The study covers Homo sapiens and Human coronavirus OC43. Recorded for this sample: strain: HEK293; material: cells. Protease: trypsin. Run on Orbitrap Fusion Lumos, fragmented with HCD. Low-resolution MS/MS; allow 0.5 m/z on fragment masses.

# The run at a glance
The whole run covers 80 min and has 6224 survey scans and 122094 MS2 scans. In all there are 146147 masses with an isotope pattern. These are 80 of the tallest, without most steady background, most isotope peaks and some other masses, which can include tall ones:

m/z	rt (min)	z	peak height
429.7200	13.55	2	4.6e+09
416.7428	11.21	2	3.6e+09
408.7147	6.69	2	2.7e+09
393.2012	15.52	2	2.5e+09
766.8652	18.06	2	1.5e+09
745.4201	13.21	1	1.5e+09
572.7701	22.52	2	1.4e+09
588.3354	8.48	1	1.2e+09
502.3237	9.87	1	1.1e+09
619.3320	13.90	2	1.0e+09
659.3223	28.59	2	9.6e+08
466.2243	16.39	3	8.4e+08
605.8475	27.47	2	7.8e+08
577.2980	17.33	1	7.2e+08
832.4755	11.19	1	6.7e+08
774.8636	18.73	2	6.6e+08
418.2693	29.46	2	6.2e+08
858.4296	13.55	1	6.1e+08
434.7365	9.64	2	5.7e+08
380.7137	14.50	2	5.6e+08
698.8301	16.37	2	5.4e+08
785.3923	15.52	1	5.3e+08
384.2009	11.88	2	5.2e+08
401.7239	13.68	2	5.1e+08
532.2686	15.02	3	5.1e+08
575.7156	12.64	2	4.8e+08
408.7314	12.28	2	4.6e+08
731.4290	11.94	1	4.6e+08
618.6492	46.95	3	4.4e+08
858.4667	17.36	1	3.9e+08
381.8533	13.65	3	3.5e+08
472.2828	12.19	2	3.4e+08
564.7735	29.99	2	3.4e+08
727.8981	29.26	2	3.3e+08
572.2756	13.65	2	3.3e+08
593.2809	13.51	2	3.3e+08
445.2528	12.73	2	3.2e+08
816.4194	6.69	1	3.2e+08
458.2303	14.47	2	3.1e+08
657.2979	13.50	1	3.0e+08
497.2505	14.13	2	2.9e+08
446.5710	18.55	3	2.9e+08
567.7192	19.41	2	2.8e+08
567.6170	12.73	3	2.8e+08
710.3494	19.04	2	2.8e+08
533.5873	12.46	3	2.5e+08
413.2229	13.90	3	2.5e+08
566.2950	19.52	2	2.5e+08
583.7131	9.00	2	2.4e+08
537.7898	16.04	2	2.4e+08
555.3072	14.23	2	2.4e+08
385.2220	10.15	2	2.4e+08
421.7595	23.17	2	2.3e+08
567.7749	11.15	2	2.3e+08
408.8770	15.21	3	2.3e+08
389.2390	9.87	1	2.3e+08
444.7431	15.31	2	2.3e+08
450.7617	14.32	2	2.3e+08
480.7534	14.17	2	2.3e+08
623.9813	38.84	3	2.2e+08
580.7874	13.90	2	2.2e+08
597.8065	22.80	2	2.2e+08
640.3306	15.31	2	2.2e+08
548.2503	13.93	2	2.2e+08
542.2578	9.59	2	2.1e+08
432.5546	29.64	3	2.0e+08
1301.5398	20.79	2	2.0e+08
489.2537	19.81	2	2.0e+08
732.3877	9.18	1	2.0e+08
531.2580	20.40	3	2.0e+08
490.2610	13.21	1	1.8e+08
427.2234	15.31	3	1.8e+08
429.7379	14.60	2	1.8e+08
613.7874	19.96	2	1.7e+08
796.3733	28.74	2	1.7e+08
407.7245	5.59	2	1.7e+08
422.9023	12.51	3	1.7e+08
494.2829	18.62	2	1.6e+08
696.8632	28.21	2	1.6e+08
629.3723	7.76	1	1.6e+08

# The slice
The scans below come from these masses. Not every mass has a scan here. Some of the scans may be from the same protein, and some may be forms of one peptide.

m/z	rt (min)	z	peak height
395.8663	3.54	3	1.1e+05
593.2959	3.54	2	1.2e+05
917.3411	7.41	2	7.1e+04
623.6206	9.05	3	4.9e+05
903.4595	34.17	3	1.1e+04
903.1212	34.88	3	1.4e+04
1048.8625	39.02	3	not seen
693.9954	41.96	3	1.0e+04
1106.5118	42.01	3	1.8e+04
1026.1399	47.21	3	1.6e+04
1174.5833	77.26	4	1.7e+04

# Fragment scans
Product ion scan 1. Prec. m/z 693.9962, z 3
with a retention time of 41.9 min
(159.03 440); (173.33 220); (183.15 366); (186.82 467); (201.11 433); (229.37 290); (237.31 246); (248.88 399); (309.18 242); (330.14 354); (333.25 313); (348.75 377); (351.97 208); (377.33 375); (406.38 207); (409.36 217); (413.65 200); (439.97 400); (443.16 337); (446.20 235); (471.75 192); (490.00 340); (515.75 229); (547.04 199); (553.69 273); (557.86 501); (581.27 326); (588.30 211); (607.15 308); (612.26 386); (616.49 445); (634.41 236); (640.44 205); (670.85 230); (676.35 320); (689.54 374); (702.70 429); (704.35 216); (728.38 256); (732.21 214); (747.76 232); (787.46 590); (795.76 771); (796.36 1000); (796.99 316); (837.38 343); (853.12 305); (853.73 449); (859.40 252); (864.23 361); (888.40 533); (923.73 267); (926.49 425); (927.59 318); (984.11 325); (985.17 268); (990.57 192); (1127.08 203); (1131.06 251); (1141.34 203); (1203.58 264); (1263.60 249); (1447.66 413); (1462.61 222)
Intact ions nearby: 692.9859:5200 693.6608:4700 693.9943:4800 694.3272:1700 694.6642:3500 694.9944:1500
Assignment: LDFN(deam)PDRYLQDNPASGEK 45%; or LDFNPDRYLQ(deam)DNPASGEK 20%; or LDFNPDRYLQDNPASGEK as its M+1 isotope 15%
Assignments, taking the likeliest candidate:
(159.03 440) "?"; (173.33 220) "?"; (183.15 366) "?"; (186.82 467) "?"; (201.11 433) "a2"; (229.37 290) "?"; (237.31 246) "?"; (248.88 399) "?"; (309.18 242) "?"; (330.14 354) "?"; (333.25 313) "y3"; (348.75 377) "?"; (351.97 208) "y7(2+)"; (377.33 375) "?"; (406.38 207) "?"; (409.36 217) "y8(2+)"; (413.65 200) "?"; (439.97 400) "?"; (443.16 337) "?"; (446.20 235) "?"; (471.75 192) "?"; (490.00 340) "?"; (515.75 229) "?"; (547.04 199) "?"; (553.69 273) "?"; (557.86 501) "?"; (581.27 326) "?"; (588.30 211) "y6 or b5"; (607.15 308) "?"; (612.26 386) "?"; (616.49 445) "?"; (634.41 236) "?"; (640.44 205) "?"; (670.85 230) "?"; (676.35 320) "?"; (689.54 374) "y12(2+)"; (702.70 429) "?"; (704.35 216) "?"; (728.38 256) "?"; (732.21 214) "?"; (747.76 232) "?"; (787.46 590) "?"; (795.76 771) "y14(2+) or b13(2+)"; (796.36 1000) "?"; (796.99 316) "?"; (837.38 343) "?"; (853.12 305) "y15(2+)"; (853.73 449) "?"; (859.40 252) "b7"; (864.23 361) "?"; (888.40 533) "?"; (923.73 267) "?"; (926.49 425) "y16(2+)"; (927.59 318) "?"; (984.11 325) "y17(2+)"; (985.17 268) "?"; (990.57 192) "?"; (1127.08 203) "?"; (1131.06 251) "?"; (1141.34 203) "?"; (1203.58 264) "y11-H2O"; (1263.60 249) "b10"; (1447.66 413) "?"; (1462.61 222) "?"

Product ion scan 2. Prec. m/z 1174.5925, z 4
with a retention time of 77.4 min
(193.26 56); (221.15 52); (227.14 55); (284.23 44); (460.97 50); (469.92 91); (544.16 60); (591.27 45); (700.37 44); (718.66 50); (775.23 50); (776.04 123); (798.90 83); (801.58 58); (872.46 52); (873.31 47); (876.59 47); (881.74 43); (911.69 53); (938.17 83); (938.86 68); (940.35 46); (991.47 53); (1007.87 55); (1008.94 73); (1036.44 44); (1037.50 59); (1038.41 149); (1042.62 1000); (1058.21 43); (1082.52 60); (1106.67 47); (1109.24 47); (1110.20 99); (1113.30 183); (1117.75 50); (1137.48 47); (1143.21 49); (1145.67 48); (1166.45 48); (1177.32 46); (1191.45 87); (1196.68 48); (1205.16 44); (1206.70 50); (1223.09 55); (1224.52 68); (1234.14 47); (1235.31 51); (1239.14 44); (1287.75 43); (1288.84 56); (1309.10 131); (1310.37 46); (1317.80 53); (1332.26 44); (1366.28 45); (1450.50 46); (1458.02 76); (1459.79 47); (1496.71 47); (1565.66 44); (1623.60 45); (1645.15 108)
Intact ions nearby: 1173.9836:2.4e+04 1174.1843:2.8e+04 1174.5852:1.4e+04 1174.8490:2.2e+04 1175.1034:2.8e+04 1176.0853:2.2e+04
Assignment: no confident match

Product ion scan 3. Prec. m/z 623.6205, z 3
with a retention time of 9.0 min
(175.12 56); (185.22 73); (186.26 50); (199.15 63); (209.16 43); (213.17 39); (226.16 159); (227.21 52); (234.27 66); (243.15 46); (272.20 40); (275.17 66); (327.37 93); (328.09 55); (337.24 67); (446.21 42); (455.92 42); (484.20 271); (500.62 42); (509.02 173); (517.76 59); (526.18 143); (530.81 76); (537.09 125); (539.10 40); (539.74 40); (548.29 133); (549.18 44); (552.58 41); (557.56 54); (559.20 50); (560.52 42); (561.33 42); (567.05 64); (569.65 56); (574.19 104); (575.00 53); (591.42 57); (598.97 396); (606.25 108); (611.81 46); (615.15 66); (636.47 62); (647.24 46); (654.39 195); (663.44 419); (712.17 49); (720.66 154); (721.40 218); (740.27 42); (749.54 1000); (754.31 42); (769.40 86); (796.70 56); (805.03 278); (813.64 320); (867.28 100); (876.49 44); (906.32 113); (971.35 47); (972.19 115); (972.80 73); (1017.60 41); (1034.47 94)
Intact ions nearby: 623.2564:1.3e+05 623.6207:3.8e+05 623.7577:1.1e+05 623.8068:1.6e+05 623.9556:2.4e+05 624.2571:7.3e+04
Assignment: ENQGDETQGQQPPQ(deam)RR 60%; or ENQGDETQGQQ(deam)PPQRR 15%; or ENQGDETQGQ(deam)QPPQRR 15%
Positional isomers that this scan does not fully resolve.
Assignments, taking the likeliest candidate:
(175.12 56) "y1"; (185.22 73) "?"; (186.26 50) "?"; (199.15 63) "?"; (209.16 43) "?"; (213.17 39) "?"; (226.16 159) "b2-H2O"; (227.21 52) "?"; (234.27 66) "?"; (243.15 46) "?"; (272.20 40) "?"; (275.17 66) "?"; (327.37 93) "?"; (328.09 55) "?"; (337.24 67) "?"; (446.21 42) "?"; (455.92 42) "?"; (484.20 271) "y8(2+)"; (500.62 42) "?"; (509.02 173) "?"; (517.76 59) "?"; (526.18 143) "b5-H2O"; (530.81 76) "?"; (537.09 125) "?"; (539.10 40) "?"; (539.74 40) "?"; (548.29 133) "y9(2+)"; (549.18 44) "?"; (552.58 41) "?"; (557.56 54) "?"; (559.20 50) "?"; (560.52 42) "?"; (561.33 42) "?"; (567.05 64) "?"; (569.65 56) "?"; (574.19 104) "?"; (575.00 53) "?"; (591.42 57) "?"; (598.97 396) "y10(2+)"; (606.25 108) "?"; (611.81 46) "?"; (615.15 66) "?"; (636.47 62) "?"; (647.24 46) "?"; (654.39 195) "y5"; (663.44 419) "y11(2+)"; (712.17 49) "?"; (720.66 154) "y12(2+)"; (721.40 218) "?"; (740.27 42) "?"; (749.54 1000) "y13(2+)"; (754.31 42) "?"; (769.40 86) "?"; (796.70 56) "?"; (805.03 278) "?"; (813.64 320) "y14(2+)"; (867.28 100) "?"; (876.49 44) "?"; (906.32 113) "?"; (971.35 47) "?"; (972.19 115) "?"; (972.80 73) "?"; (1017.60 41) "?"; (1034.47 94) "?"

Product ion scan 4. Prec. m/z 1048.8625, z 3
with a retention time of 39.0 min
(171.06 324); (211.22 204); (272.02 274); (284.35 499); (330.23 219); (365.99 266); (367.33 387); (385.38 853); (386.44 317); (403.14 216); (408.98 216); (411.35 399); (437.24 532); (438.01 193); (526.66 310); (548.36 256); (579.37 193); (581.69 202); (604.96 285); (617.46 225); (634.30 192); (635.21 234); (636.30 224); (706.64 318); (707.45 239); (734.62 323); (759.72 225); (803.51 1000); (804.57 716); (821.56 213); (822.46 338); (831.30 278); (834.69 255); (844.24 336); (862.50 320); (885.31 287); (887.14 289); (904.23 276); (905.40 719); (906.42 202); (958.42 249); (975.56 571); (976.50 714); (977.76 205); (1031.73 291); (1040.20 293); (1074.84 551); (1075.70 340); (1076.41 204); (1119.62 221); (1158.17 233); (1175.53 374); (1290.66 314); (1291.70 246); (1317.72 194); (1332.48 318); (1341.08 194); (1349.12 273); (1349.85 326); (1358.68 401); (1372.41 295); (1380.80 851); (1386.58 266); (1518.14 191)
Assignment: LGITPPGNAPTVTSM(ox)SSINN(deam)TVATPASYHTK 45%; or LGITPPGNAPTVTSM(ox)SSINNTVATPASYHTK as its M+1 isotope 20%; or LGITPPGN(deam)APTVTSM(ox)SSINNTVATPASYHTK 10%
Assignments, taking the likeliest candidate:
(171.06 324) "b2"; (211.22 204) "?"; (272.02 274) "?"; (284.35 499) "b3"; (330.23 219) "?"; (365.99 266) "?"; (367.33 387) "b4-H2O or y3-H2O"; (385.38 853) "y3 or b4"; (386.44 317) "?"; (403.14 216) "?"; (408.98 216) "?"; (411.35 399) "?"; (437.24 532) "?"; (438.01 193) "?"; (526.66 310) "?"; (548.36 256) "y4"; (579.37 193) "b6"; (581.69 202) "?"; (604.96 285) "?"; (617.46 225) "y5-H2O"; (634.30 192) "?"; (635.21 234) "y5"; (636.30 224) "?"; (706.64 318) "y6"; (707.45 239) "?"; (734.62 323) "?"; (759.72 225) "y14(2+)"; (803.51 1000) "y7"; (804.57 716) "?"; (821.56 213) "b9"; (822.46 338) "?"; (831.30 278) "?"; (834.69 255) "?"; (844.24 336) "?"; (862.50 320) "?"; (885.31 287) "?"; (887.14 289) "?"; (904.23 276) "?"; (905.40 719) "?"; (906.42 202) "?"; (958.42 249) "?"; (975.56 571) "y9"; (976.50 714) "b20-H2O(2+)"; (977.76 205) "?"; (1031.73 291) "?"; (1040.20 293) "?"; (1074.84 551) "y10"; (1075.70 340) "y10 13C"; (1076.41 204) "?"; (1119.62 221) "?"; (1158.17 233) "?"; (1175.53 374) "y11"; (1290.66 314) "y12"; (1291.70 246) "y12 13C"; (1317.72 194) "?"; (1332.48 318) "y26(2+)"; (1341.08 194) "?"; (1349.12 273) "?"; (1349.85 326) "?"; (1358.68 401) "?"; (1372.41 295) "?"; (1380.80 851) "y27(2+) or b28(2+)"; (1386.58 266) "?"; (1518.14 191) "?"

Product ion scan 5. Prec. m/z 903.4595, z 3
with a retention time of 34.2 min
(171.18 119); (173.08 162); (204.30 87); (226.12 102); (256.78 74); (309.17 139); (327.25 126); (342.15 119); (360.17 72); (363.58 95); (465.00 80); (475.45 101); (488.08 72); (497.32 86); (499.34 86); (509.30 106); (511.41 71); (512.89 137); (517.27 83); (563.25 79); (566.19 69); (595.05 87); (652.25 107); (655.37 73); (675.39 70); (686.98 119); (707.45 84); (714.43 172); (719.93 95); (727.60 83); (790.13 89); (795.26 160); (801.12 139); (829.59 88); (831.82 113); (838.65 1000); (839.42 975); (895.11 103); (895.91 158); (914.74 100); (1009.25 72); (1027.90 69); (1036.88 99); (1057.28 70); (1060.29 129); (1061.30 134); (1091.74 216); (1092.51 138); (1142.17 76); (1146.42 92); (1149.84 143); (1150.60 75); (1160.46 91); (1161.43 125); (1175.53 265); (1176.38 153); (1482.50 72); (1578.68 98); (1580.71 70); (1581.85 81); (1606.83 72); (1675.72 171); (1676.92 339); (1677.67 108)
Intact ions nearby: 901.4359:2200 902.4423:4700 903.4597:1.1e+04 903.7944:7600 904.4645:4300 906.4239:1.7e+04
Assignment: TPQTVAGYTIPPGHQVC(cam)VSPTVNQR as its M+1 isotope 85%
Assignments:
(171.18 119) "?"; (173.08 162) "?"; (204.30 87) "?"; (226.12 102) "?"; (256.78 74) "?"; (309.17 139) "y5(2+) or b3-H2O"; (327.25 126) "b3"; (342.15 119) "?"; (360.17 72) "?"; (363.58 95) "?"; (465.00 80) "?"; (475.45 101) "?"; (488.08 72) "?"; (497.32 86) "?"; (499.34 86) "?"; (509.30 106) "b5-H2O"; (511.41 71) "?"; (512.89 137) "?"; (517.27 83) "?"; (563.25 79) "?"; (566.19 69) "?"; (595.05 87) "?"; (652.25 107) "?"; (655.37 73) "b7"; (675.39 70) "?"; (686.98 119) "?"; (707.45 84) "?"; (714.43 172) "y6"; (719.93 95) "?"; (727.60 83) "?"; (790.13 89) "y14(2+)"; (795.26 160) "?"; (801.12 139) "y7 or b8-NH3"; (829.59 88) "?"; (831.82 113) "?"; (838.65 1000) "y15(2+)"; (839.42 975) "?"; (895.11 103) "y16(2+)"; (895.91 158) "b17-NH3(2+) or b17-H2O(2+)"; (914.74 100) "?"; (1009.25 72) "?"; (1027.90 69) "?"; (1036.88 99) "b20-H2O(2+)"; (1057.28 70) "?"; (1060.29 129) "y9"; (1061.30 134) "?"; (1091.74 216) "?"; (1092.51 138) "?"; (1142.17 76) "?"; (1146.42 92) "b22(2+)"; (1149.84 143) "?"; (1150.60 75) "?"; (1160.46 91) "?"; (1161.43 125) "?"; (1175.53 265) "?"; (1176.38 153) "?"; (1482.50 72) "?"; (1578.68 98) "y14"; (1580.71 70) "?"; (1581.85 81) "?"; (1606.83 72) "?"; (1675.72 171) "y15"; (1676.92 339) "?"; (1677.67 108) "?"

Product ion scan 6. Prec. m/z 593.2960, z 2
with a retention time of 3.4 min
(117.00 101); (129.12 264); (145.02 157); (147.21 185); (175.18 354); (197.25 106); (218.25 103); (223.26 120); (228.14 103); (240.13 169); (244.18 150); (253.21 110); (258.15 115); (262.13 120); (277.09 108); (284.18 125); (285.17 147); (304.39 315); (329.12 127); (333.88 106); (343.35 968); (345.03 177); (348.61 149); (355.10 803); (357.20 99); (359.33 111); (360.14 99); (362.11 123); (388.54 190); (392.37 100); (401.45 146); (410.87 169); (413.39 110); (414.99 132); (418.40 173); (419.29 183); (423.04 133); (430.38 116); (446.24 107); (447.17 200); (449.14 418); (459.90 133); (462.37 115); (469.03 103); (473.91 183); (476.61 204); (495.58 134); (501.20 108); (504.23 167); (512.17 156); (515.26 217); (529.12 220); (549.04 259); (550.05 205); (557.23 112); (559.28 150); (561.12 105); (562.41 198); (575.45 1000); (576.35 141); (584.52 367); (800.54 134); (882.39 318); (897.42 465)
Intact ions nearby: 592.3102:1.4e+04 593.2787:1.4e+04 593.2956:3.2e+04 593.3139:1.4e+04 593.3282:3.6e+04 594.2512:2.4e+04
Assignment: GSGSPTHSLSQK 99%
Assignments:
(117.00 101) "a2"; (129.12 264) "y1-H2O"; (145.02 157) "b2"; (147.21 185) "y1"; (175.18 354) "?"; (197.25 106) "?"; (218.25 103) "?"; (223.26 120) "?"; (228.14 103) "?"; (240.13 169) "?"; (244.18 150) "?"; (253.21 110) "?"; (258.15 115) "?"; (262.13 120) "?"; (277.09 108) "?"; (284.18 125) "?"; (285.17 147) "?"; (304.39 315) "?"; (329.12 127) "?"; (333.88 106) "?"; (343.35 968) "?"; (345.03 177) "?"; (348.61 149) "?"; (355.10 803) "?"; (357.20 99) "?"; (359.33 111) "?"; (360.14 99) "?"; (362.11 123) "y3"; (388.54 190) "?"; (392.37 100) "?"; (401.45 146) "?"; (410.87 169) "?"; (413.39 110) "?"; (414.99 132) "?"; (418.40 173) "?"; (419.29 183) "?"; (423.04 133) "?"; (430.38 116) "?"; (446.24 107) "?"; (447.17 200) "?"; (449.14 418) "y8(2+)"; (459.90 133) "?"; (462.37 115) "?"; (469.03 103) "?"; (473.91 183) "?"; (476.61 204) "?"; (495.58 134) "?"; (501.20 108) "?"; (504.23 167) "?"; (512.17 156) "?"; (515.26 217) "?"; (529.12 220) "?"; (549.04 259) "?"; (550.05 205) "?"; (557.23 112) "?"; (559.28 150) "?"; (561.12 105) "?"; (562.41 198) "y5"; (575.45 1000) "?"; (576.35 141) "?"; (584.52 367) "precursor-H2O(2+)"; (800.54 134) "y7"; (882.39 318) "?"; (897.42 465) "y8"

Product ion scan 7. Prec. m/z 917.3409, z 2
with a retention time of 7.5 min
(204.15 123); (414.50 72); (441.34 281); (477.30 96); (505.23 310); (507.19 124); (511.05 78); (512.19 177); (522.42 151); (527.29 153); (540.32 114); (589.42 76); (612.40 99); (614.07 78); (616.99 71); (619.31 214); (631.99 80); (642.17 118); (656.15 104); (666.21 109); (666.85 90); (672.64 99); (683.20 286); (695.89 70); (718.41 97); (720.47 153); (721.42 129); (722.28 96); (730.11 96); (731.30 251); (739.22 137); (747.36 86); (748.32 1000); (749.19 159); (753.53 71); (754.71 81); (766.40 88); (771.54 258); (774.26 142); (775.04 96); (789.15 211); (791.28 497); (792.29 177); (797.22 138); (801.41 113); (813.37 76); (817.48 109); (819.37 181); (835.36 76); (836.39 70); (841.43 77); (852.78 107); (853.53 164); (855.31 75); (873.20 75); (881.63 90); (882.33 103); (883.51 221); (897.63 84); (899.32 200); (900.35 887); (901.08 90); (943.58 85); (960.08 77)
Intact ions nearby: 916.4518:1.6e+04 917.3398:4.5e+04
Assignment: no peptide assigned

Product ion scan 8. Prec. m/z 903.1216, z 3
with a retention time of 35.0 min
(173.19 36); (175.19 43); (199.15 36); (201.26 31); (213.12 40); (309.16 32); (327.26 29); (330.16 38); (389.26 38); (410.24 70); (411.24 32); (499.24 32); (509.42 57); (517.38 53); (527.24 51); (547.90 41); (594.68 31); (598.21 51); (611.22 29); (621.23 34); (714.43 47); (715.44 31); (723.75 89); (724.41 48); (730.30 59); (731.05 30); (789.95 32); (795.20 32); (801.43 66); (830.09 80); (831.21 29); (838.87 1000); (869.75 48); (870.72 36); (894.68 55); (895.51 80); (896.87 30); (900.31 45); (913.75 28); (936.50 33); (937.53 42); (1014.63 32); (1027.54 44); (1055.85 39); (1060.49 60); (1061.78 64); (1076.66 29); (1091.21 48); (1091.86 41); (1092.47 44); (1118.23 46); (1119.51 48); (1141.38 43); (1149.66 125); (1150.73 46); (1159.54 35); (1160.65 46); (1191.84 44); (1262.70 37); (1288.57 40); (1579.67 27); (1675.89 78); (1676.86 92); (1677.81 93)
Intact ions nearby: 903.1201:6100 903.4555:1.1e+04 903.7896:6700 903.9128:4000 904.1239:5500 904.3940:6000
Assignment: TPQTVAGYTIPPGHQVC(cam)VSPTVNQR 99%
Assignments:
(173.19 36) "?"; (175.19 43) "y1"; (199.15 36) "b2"; (201.26 31) "?"; (213.12 40) "?"; (309.16 32) "?"; (327.26 29) "b3"; (330.16 38) "?"; (389.26 38) "?"; (410.24 70) "b4-H2O"; (411.24 32) "?"; (499.24 32) "?"; (509.42 57) "?"; (517.38 53) "?"; (527.24 51) "b5"; (547.90 41) "?"; (594.68 31) "?"; (598.21 51) "b6"; (611.22 29) "?"; (621.23 34) "?"; (714.43 47) "y6"; (715.44 31) "?"; (723.75 89) "?"; (724.41 48) "?"; (730.30 59) "?"; (731.05 30) "?"; (789.95 32) "y14(2+)"; (795.20 32) "?"; (801.43 66) "y7"; (830.09 80) "?"; (831.21 29) "?"; (838.87 1000) "y15(2+)"; (869.75 48) "?"; (870.72 36) "?"; (894.68 55) "?"; (895.51 80) "?"; (896.87 30) "?"; (900.31 45) "?"; (913.75 28) "?"; (936.50 33) "y17-H2O(2+)"; (937.53 42) "?"; (1014.63 32) "?"; (1027.54 44) "?"; (1055.85 39) "?"; (1060.49 60) "y9"; (1061.78 64) "?"; (1076.66 29) "?"; (1091.21 48) "y20(2+)"; (1091.86 41) "?"; (1092.47 44) "?"; (1118.23 46) "?"; (1119.51 48) "?"; (1141.38 43) "?"; (1149.66 125) "?"; (1150.73 46) "?"; (1159.54 35) "y10"; (1160.65 46) "?"; (1191.84 44) "?"; (1262.70 37) "?"; (1288.57 40) "?"; (1579.67 27) "?"; (1675.89 78) "y15"; (1676.86 92) "y15 13C"; (1677.81 93) "?"

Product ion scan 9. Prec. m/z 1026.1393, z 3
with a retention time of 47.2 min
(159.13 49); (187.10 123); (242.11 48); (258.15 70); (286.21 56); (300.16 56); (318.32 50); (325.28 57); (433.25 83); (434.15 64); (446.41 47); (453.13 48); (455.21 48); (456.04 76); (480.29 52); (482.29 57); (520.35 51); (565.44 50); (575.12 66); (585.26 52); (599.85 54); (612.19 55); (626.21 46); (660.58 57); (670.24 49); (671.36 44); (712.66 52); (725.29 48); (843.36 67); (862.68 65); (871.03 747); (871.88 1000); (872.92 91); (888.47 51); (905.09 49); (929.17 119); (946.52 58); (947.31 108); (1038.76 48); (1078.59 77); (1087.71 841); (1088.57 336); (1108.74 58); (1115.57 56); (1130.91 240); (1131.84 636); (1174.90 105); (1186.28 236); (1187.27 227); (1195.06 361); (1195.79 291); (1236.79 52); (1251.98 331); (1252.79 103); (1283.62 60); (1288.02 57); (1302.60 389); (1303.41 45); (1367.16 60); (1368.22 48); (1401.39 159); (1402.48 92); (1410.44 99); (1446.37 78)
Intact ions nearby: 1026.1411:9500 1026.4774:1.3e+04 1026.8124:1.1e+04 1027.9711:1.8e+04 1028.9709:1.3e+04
Assignment: GEASETLQSPGYDPSRPESFFQQ(deam)SFQR 15%; or GEASETLQSPGYDPSRPESFFQ(deam)QSFQR 15%; or GEASETLQSPGYDPSRPESFFQQSFQ(deam)R 5%
Positional isomers that this scan does not fully resolve.
Assignments, taking the likeliest candidate:
(159.13 49) "a2"; (187.10 123) "b2"; (242.11 48) "?"; (258.15 70) "b3"; (286.21 56) "y2-NH3"; (300.16 56) "?"; (318.32 50) "?"; (325.28 57) "?"; (433.25 83) "y3-NH3"; (434.15 64) "?"; (446.41 47) "?"; (453.13 48) "?"; (455.21 48) "?"; (456.04 76) "?"; (480.29 52) "?"; (482.29 57) "?"; (520.35 51) "?"; (565.44 50) "?"; (575.12 66) "b6"; (585.26 52) "?"; (599.85 54) "?"; (612.19 55) "?"; (626.21 46) "?"; (660.58 57) "?"; (670.24 49) "b7-H2O"; (671.36 44) "?"; (712.66 52) "?"; (725.29 48) "?"; (843.36 67) "?"; (862.68 65) "?"; (871.03 747) "?"; (871.88 1000) "y14(2+)"; (872.92 91) "?"; (888.47 51) "?"; (905.09 49) "?"; (929.17 119) "y15(2+)"; (946.52 58) "?"; (947.31 108) "?"; (1038.76 48) "?"; (1078.59 77) "?"; (1087.71 841) "y18(2+)"; (1088.57 336) "?"; (1108.74 58) "?"; (1115.57 56) "?"; (1130.91 240) "y19(2+)"; (1131.84 636) "?"; (1174.90 105) "?"; (1186.28 236) "y20-H2O(2+)"; (1187.27 227) "?"; (1195.06 361) "y20(2+)"; (1195.79 291) "?"; (1236.79 52) "?"; (1251.98 331) "y21(2+)"; (1252.79 103) "?"; (1283.62 60) "?"; (1288.02 57) "?"; (1302.60 389) "y22(2+)"; (1303.41 45) "?"; (1367.16 60) "?"; (1368.22 48) "?"; (1401.39 159) "y24-H2O(2+) or y11"; (1402.48 92) "?"; (1410.44 99) "y24(2+)"; (1446.37 78) "?"

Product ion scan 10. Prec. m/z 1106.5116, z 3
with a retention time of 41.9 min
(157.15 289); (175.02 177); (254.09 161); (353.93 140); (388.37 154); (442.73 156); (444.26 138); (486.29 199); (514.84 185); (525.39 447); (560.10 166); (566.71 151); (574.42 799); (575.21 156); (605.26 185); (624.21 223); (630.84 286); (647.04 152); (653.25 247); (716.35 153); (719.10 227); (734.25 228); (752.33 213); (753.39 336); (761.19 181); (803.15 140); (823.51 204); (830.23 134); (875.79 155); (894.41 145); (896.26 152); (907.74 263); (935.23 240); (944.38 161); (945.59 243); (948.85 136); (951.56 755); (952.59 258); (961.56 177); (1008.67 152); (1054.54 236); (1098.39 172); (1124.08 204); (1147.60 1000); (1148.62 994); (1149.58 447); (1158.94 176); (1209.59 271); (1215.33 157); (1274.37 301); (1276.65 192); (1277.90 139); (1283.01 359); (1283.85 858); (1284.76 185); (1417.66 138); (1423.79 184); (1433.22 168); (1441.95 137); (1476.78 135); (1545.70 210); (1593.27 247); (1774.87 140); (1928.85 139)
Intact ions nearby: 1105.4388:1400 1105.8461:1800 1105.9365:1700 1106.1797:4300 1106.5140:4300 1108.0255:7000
Assignment: SPYSSTEPLC(cam)SPSESDSDLEPVGAGIQHLQK as its M+2 isotope 90%
Assignments:
(157.15 289) "a2"; (175.02 177) "?"; (254.09 161) "?"; (353.93 140) "?"; (388.37 154) "y3"; (442.73 156) "?"; (444.26 138) "?"; (486.29 199) "?"; (514.84 185) "?"; (525.39 447) "y4"; (560.10 166) "?"; (566.71 151) "?"; (574.42 799) "y11(2+)"; (575.21 156) "?"; (605.26 185) "b6-H2O or b11(2+)"; (624.21 223) "?"; (630.84 286) "?"; (647.04 152) "?"; (653.25 247) "y5"; (716.35 153) "?"; (719.10 227) "?"; (734.25 228) "b7-H2O"; (752.33 213) "b7"; (753.39 336) "y14(2+)"; (761.19 181) "?"; (803.15 140) "?"; (823.51 204) "y7"; (830.23 134) "?"; (875.79 155) "?"; (894.41 145) "y8"; (896.26 152) "?"; (907.74 263) "?"; (935.23 240) "?"; (944.38 161) "b9-H2O"; (945.59 243) "?"; (948.85 136) "?"; (951.56 755) "y9"; (952.59 258) "y9 13C"; (961.56 177) "?"; (1008.67 152) "?"; (1054.54 236) "?"; (1098.39 172) "?"; (1124.08 204) "?"; (1147.60 1000) "y11"; (1148.62 994) "?"; (1149.58 447) "?"; (1158.94 176) "?"; (1209.59 271) "b11"; (1215.33 157) "?"; (1274.37 301) "?"; (1276.65 192) "y12"; (1277.90 139) "?"; (1283.01 359) "y24(2+)"; (1283.85 858) "?"; (1284.76 185) "?"; (1417.66 138) "?"; (1423.79 184) "?"; (1433.22 168) "?"; (1441.95 137) "?"; (1476.78 135) "?"; (1545.70 210) "?"; (1593.27 247) "?"; (1774.87 140) "?"; (1928.85 139) "?"

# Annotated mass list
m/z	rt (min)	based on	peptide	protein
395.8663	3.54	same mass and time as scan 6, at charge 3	GSGSPTHSLSQK	PIMREG
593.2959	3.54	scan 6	GSGSPTHSLSQK	PIMREG
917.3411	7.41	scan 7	not assigned	-
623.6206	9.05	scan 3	ENQGDETQGQQPPQ(deam)RR (site uncertain)	YBX1
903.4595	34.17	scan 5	TPQTVAGYTIPPGHQVC(cam)VSPTVNQR as its M+1 isotope	CYP51A1
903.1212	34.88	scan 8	TPQTVAGYTIPPGHQVC(cam)VSPTVNQR	CYP51A1
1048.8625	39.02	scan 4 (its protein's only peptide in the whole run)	LGITPPGNAPTVTSM(ox)SSINN(deam)TVATPASYHTK (only a guess)	VAPA, if the peptide is right (rests on one peptide)
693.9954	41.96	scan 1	LDFN(deam)PDRYLQDNPASGEK (modification uncertain)	CYP51A1
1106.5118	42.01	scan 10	SPYSSTEPLC(cam)SPSESDSDLEPVGAGIQHLQK as its M+2 isotope	PIMREG
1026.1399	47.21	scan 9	GEASETLQSPGYDPSRPESFFQQ(deam)SFQR (only a guess)	PKMYT1, if the peptide is right
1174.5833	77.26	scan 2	not assigned	-

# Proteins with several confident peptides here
- Scans 1, 5 and 8: 2 peptides of Lanosterol 14-alpha demethylase (CYP51A1, Q16850). These scans cover residues 392-416 and 425-442 of its 509 residues.
- Scans 6 and 10: 2 peptides of Protein PIMREG (PIMREG, Q9BSJ6). These scans cover residues 128-139 and 185-215 of its 248 residues.